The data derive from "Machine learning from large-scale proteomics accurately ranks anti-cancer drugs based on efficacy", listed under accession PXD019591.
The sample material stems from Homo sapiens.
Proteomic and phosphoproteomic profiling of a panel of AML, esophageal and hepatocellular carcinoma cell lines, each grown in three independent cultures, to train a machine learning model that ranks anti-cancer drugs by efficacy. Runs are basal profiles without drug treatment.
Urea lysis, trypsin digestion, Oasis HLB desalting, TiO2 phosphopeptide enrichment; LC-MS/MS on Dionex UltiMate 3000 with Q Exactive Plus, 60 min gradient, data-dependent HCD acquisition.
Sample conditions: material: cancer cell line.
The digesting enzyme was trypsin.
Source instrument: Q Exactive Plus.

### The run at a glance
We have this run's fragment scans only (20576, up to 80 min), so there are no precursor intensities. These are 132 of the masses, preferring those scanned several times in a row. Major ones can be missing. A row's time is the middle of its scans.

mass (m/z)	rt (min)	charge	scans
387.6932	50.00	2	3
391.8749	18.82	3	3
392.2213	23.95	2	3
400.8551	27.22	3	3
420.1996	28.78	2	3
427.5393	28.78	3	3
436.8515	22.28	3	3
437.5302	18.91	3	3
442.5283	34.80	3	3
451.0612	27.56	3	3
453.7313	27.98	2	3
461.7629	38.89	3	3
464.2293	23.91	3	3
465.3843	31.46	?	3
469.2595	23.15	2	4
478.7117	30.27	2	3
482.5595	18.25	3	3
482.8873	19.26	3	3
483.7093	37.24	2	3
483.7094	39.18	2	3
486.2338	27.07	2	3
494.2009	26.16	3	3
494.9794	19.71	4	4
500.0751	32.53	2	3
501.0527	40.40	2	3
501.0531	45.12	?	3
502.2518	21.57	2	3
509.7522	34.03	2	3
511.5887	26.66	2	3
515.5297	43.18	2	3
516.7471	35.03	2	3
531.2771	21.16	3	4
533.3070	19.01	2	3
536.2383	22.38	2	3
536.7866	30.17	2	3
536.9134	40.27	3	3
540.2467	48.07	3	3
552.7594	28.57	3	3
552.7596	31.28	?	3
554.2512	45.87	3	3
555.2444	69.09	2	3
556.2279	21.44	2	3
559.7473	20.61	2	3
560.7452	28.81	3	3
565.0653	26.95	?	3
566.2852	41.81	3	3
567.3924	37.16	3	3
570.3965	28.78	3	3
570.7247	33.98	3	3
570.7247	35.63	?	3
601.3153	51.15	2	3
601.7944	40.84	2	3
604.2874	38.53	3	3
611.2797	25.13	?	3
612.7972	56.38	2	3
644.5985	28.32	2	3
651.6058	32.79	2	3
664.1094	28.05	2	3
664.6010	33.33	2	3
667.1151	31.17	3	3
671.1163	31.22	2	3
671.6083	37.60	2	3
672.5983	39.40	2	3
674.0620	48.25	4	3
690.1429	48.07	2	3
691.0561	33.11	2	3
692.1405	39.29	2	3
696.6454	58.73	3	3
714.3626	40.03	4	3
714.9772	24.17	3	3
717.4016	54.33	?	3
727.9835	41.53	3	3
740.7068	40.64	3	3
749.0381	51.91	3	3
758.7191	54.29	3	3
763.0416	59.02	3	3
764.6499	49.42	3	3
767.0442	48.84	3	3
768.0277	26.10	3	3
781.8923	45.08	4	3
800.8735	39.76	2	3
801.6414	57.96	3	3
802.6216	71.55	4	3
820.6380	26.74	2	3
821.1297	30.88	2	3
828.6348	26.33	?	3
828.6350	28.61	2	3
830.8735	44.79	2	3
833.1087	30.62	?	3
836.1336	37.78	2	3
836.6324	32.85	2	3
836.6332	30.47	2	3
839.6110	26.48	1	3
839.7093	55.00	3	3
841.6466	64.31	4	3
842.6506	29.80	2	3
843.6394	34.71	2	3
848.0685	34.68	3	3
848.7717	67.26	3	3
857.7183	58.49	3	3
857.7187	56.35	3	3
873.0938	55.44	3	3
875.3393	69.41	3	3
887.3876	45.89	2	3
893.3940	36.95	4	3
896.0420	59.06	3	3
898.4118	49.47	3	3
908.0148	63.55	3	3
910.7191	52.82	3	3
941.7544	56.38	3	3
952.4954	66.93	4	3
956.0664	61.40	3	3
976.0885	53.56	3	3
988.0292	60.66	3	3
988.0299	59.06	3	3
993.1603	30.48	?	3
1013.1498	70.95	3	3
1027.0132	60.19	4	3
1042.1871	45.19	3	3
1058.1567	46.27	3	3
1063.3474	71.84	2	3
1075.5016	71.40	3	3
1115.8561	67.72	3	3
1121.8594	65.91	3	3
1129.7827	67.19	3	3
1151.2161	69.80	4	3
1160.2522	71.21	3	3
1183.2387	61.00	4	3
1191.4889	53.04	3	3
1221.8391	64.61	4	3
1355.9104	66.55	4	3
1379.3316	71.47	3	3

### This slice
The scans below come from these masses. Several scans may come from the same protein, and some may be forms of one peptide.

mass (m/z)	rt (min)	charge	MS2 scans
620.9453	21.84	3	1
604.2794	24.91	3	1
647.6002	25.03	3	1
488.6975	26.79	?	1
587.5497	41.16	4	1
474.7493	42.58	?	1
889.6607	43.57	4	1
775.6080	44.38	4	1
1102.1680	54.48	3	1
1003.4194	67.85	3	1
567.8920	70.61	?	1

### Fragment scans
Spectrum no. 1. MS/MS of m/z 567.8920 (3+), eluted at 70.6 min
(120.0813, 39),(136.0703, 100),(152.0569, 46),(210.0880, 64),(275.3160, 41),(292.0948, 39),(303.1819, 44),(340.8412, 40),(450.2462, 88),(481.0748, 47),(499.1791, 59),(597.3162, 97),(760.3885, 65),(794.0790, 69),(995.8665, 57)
Peaks accounted for: 120.0813 is imm(F), 303.1819 is y2, 450.2462 is y3, 499.1791 is b5-H3PO4, 597.3162 is y4, 760.3885 is y5
Best hit: S(ph)QDDAMVDYFFQR
Confidence: 0.90
Protein: Pumilio homolog 1 (PUM1, Q14671)

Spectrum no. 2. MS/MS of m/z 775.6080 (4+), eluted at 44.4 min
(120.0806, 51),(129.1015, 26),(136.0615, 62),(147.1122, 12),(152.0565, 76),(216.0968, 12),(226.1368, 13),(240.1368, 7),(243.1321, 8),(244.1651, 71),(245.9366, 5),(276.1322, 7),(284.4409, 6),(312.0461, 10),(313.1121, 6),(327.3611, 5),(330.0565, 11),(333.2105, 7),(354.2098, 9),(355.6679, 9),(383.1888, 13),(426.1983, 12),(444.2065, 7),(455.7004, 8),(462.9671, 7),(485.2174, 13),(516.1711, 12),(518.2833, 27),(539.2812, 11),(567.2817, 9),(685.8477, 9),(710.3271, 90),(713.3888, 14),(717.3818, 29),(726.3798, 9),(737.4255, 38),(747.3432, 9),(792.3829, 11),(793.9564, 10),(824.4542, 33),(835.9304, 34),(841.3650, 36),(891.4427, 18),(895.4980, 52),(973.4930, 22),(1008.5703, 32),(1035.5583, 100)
Peaks accounted for: 120.0806 is imm(F), 129.1015 is y1-H2O, 147.1122 is y1, 216.0968 is int(SQ), 244.1651 is y2, 276.1322 is int(QF), 354.2098 is y3-H2O, 355.6679 is b6++, 455.7004 is b8-H2O++, 485.2174 is b4, 518.2833 is y9++, 710.3271 is b6, 713.3888 is y6, 835.9304 is y15-H3PO4++, 841.3650 is b7, 973.4930 is y17-H3PO4++, 1035.5583 is y9
Best hit: M(ox)IHSPQMSQFQSLTHQS(ph)PPQQNVQPK
Confidence: 0.75
Other possibilities: M(ox)IHSPQMSQFQS(ph)LTHQSPPQQNVQPK [0.10]; M(ox)IHSPQMSQFQSLT(ph)HQSPPQQNVQPK [0.05]
The peaks do not settle the modification site.
Protein: Bromodomain-containing protein 4 (BRD4, O60885)

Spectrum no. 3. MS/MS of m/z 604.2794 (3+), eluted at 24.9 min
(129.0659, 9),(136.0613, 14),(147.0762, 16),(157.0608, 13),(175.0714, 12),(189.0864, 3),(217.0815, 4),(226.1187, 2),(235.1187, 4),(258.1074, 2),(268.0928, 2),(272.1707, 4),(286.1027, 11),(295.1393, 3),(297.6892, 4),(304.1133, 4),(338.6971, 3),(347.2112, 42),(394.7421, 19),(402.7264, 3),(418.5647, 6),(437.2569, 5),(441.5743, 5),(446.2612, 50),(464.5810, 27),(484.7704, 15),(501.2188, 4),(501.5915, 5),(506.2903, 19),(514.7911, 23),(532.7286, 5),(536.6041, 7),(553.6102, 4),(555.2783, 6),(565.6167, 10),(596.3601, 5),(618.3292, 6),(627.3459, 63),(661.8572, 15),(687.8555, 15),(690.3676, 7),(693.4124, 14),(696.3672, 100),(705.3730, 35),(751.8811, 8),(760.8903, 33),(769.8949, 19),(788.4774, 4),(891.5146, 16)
Peaks accounted for: 147.0762 is a2, 157.0608 is b2-H2O, 175.0714 is b2, 189.0864 is int(SE-CO), 217.0815 is int(SE), 226.1187 is int(PQ), 235.1187 is int(HP), 272.1707 is y2, 286.1027 is b3-H2O, 304.1133 is b3, 338.6971 is y6-NH3++, 347.2112 is y6++, 437.2569 is y8-H2O++, 446.2612 is y8++, 514.7911 is y9++, 596.3601 is y5, 627.3459 is y11++, 661.8572 is y12-H3PO4++, 693.4124 is y6, 705.3730 is y13-H3PO4++, 769.8949 is y14-H3PO4++, 891.5146 is y8
Best hit: SSESS(ph)PQHPTPPARPR
Confidence: 0.99
Protein: Dual specificity mitogen-activated protein kinase kinase 7 (MAP2K7, O14733)

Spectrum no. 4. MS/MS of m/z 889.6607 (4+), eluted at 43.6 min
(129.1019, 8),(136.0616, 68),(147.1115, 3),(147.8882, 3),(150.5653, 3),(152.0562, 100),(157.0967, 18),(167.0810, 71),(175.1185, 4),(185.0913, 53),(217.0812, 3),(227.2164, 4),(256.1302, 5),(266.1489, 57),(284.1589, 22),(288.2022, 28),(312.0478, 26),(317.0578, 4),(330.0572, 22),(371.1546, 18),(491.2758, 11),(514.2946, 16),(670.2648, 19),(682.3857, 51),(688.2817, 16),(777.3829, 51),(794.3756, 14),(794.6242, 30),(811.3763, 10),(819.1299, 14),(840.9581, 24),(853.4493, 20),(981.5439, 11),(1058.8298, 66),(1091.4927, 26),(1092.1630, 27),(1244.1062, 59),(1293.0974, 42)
Peaks accounted for: none
Best hit: unidentified

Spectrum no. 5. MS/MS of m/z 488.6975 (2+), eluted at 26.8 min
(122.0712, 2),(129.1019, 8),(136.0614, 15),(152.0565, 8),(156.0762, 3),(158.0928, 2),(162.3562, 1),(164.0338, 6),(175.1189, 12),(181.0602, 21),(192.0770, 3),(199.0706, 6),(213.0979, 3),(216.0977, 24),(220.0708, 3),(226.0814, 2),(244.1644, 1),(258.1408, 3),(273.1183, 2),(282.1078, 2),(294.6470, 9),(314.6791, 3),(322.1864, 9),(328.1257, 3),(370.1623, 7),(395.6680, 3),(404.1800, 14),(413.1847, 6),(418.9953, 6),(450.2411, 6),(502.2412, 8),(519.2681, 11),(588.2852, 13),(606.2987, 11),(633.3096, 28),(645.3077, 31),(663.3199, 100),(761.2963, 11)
Peaks accounted for: 158.0928 is y1-NH3, 175.1189 is y1, 199.0706 is b2-NH3, 216.0977 is b2, 273.1183 is b3, 322.1864 is y2, 450.2411 is y3, 519.2681 is y4-H3PO4, 606.2987 is y5-H3PO4, 663.3199 is y6-H3PO4, 761.2963 is y6
Best hit: SQGSS(ph)QFR
Confidence: 0.85
Other possibilities: SQGS(ph)SQFR [0.15]
The peaks do not settle the modification site.
Protein: Serine/threonine-protein phosphatase 2A 56 kDa regulatory subunit alpha isoform (PPP2R5A, Q15172)

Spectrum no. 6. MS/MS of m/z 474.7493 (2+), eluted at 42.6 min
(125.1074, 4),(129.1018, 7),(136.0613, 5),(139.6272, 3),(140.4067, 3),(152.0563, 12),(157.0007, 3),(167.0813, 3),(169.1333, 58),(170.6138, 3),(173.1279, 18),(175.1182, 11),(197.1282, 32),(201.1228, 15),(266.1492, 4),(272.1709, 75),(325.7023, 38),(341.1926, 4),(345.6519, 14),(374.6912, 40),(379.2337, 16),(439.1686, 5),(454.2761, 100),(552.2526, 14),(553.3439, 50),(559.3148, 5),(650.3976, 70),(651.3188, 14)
Peaks accounted for: 169.1333 is int(PV-CO), 173.1279 is a2, 175.1182 is y1, 197.1282 is int(PV), 201.1228 is b2, 272.1709 is y2, 325.7023 is y6-H3PO4++, 341.1926 is y3-H3PO4, 374.6912 is y6++, 379.2337 is b4-H2O, 439.1686 is y3, 454.2761 is y4-H3PO4, 552.2526 is y4, 553.3439 is y5-H3PO4, 650.3976 is y6-H3PO4, 651.3188 is y5
Best hit: LSPVIS(ph)PR
Confidence: 0.99
Protein: Isoform 5 of 3',5'-cyclic-AMP phosphodiesterase 4D (PDE4D, Q08499-6) (or a close relative)

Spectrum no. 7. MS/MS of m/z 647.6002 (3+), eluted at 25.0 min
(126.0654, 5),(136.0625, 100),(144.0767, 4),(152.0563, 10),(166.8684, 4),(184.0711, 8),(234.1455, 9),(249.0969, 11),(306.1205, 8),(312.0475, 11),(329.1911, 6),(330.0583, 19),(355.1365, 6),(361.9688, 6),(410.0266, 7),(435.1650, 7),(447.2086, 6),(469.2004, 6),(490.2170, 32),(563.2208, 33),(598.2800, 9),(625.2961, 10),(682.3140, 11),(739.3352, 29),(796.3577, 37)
Peaks accounted for: 234.1455 is y2, 249.0969 is b2-NH3, 306.1205 is b3-NH3, 435.1650 is b4-NH3, 490.2170 is y11-H3PO4++, 563.2208 is b5-NH3, 625.2961 is y5, 682.3140 is y6, 739.3352 is y7, 796.3577 is y8
Best hit: QHGEQLGGGGS(ph)GGGGYNNSK
Confidence: 0.90
Protein: Pumilio homolog 1 (PUM1, Q14671)

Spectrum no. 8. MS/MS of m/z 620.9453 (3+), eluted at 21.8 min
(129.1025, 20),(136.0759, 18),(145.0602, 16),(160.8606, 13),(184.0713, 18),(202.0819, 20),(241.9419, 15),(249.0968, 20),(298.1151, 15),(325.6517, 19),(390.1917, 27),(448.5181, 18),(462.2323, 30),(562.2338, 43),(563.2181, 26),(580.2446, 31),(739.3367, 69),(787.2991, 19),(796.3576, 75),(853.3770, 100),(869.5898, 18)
Peaks accounted for: 129.1025 is y1-H2O, 136.0759 is imm(Y), 145.0602 is int(GS), 184.0713 is int(NS-H2O), 202.0819 is int(NS), 249.0968 is b2-NH3, 462.2323 is y4, 562.2338 is b5-H2O, 563.2181 is b5-NH3, 580.2446 is b5, 739.3367 is y7, 796.3576 is y8, 853.3770 is y9
Best hit: QHGEQLGGGGSGGGGYNNSK
Confidence: 0.90
Protein: Pumilio homolog 1 (PUM1, Q14671)

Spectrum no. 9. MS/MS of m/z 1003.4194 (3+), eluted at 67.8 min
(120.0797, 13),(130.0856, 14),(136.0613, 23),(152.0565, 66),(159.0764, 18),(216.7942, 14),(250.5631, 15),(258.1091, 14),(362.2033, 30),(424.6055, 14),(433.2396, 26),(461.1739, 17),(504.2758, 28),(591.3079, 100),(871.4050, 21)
Peaks accounted for: 130.0856 is y1-NH3, 159.0764 is b2, 258.1091 is int(EQ), 362.2033 is y3, 433.2396 is y4, 504.2758 is y5, 591.3079 is y6
Best hit: SADDLMSIDLAEQMANDS(ph)DDSISAATNK
Confidence: 0.20
Other possibilities: SADDLMS(ph)IDLAEQMANDSDDSISAATNK [0.20]; SADDLMSIDLAEQMANDSDDS(ph)ISAATNK [0.15]
The peaks do not settle the modification site.
Protein: Double-strand break repair protein MRE11 (MRE11, P49959), if the peptide is right

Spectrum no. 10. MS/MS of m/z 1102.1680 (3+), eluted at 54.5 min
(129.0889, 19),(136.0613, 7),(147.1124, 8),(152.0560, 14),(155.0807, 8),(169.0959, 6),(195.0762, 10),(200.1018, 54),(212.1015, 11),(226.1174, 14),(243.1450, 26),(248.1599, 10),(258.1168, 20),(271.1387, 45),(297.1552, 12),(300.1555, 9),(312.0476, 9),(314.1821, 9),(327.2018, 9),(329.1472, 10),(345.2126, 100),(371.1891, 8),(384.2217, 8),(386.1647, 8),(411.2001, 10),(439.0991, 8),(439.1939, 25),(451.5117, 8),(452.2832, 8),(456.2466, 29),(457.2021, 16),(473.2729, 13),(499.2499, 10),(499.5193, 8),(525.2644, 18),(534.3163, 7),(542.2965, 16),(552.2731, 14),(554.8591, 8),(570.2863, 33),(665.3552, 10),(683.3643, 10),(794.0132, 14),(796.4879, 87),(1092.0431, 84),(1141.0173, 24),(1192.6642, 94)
Peaks accounted for: 147.1124 is y1, 155.0807 is int(PG), 200.1018 is b3, 212.1015 is int(PGG), 226.1174 is int(QP), 243.1450 is a4, 248.1599 is y2, 271.1387 is b4, 300.1555 is int(ADL), 327.2018 is y3-H2O, 329.1472 is int(AAAD), 345.2126 is y3, 371.1891 is int(AADL), 439.1939 is b6-H2O, 452.2832 is int(QPLL), 456.2466 is y4-NH3, 457.2021 is b6, 473.2729 is y4, 552.2731 is b7-H2O, 570.2863 is b7, 665.3552 is b8-H2O, 683.3643 is b8, 796.4879 is y7, 1092.0431 is y22-H3PO4++, 1141.0173 is y22++, 1192.6642 is y12
Best hit: GAAAADLLSSS(ph)PESQHGGTQS(ph)PGGGQPLLQPTK
Confidence: 0.50
Other possibilities: GAAAADLLS(ph)SSPESQHGGTQS(ph)PGGGQPLLQPTK [0.10]; GAAAADLLSS(ph)SPESQHGGTQS(ph)PGGGQPLLQPTK [0.10]; GAAAADLLSSS(ph)PESQHGGT(ph)QSPGGGQPLLQPTK [0.05]
The peaks do not settle the modification site.
Protein: Tyrosine-protein phosphatase non-receptor type 23 (PTPN23, Q9H3S7), if the peptide is right

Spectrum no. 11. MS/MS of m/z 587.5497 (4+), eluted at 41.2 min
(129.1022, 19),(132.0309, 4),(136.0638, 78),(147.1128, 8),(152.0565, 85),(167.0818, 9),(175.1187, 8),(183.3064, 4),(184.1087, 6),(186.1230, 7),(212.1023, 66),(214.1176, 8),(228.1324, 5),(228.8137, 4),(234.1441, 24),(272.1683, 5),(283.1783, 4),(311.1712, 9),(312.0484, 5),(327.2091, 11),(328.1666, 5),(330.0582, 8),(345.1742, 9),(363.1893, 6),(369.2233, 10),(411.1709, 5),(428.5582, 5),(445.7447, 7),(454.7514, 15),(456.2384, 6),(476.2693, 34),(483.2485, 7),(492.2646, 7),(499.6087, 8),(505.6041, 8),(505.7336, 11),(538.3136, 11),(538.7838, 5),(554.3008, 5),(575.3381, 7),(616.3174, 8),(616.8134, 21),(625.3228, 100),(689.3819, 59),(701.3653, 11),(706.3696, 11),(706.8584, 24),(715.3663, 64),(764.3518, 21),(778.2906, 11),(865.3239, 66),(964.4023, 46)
Peaks accounted for: 129.1022 is y1-H2O, 147.1128 is y1, 234.1441 is y2, 327.2091 is b3, 345.1742 is y3-H2O, 363.1893 is y3, 476.2693 is y4, 483.2485 is b9-NH3++, 538.3136 is b5, 575.3381 is y5, 625.3228 is b12-H3PO4++, 689.3819 is y6, 764.3518 is b14-H2O++
Best hit: GRLPNNSSRPST(ph)PTINVLESK
Confidence: 0.30
Other possibilities: GRLPNNSS(ph)RPSTPTINVLESK [0.20]; GRLPNNS(ph)SRPSTPTINVLESK [0.20]; GRLPNNSSRPS(ph)TPTINVLESK [0.20]
The peaks do not settle the modification site.
Protein: Histone-lysine N-methyltransferase EZH2 (EZH2, Q15910)

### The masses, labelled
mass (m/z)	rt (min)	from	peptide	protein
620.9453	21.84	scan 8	QHGEQLGGGGSGGGGYNNSK	PUM1
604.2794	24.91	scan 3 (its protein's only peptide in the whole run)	SSESS(ph)PQHPTPPARPR	MAP2K7 (rests on one peptide)
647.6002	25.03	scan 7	QHGEQLGGGGS(ph)GGGGYNNSK	PUM1
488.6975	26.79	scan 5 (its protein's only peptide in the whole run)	SQGSS(ph)QFR (site uncertain)	PPP2R5A (rests on one peptide)
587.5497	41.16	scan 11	GRLPNNSSRPST(ph)PTINVLESK (site uncertain)	EZH2
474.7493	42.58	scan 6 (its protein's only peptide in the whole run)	LSPVIS(ph)PR	PDE4D (or a close relative) (rests on one peptide)
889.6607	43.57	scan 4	unlabelled	-
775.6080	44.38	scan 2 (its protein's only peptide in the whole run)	M(ox)IHSPQMSQFQSLTHQS(ph)PPQQNVQPK (site uncertain)	BRD4 (rests on one peptide)
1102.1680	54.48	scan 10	GAAAADLLSSS(ph)PESQHGGTQS(ph)PGGGQPLLQPTK (uncertain)	PTPN23, if the peptide is right
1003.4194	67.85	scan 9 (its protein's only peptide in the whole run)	SADDLMSIDLAEQMANDS(ph)DDSISAATNK (only a guess)	MRE11, if the peptide is right (rests on one peptide)
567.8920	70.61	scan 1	S(ph)QDDAMVDYFFQR	PUM1

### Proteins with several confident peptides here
- Scans 1, 7 and 8: 2 peptides of Pumilio homolog 1 (PUM1, Q14671). These scans cover residues 75-107 of its 1186 residues.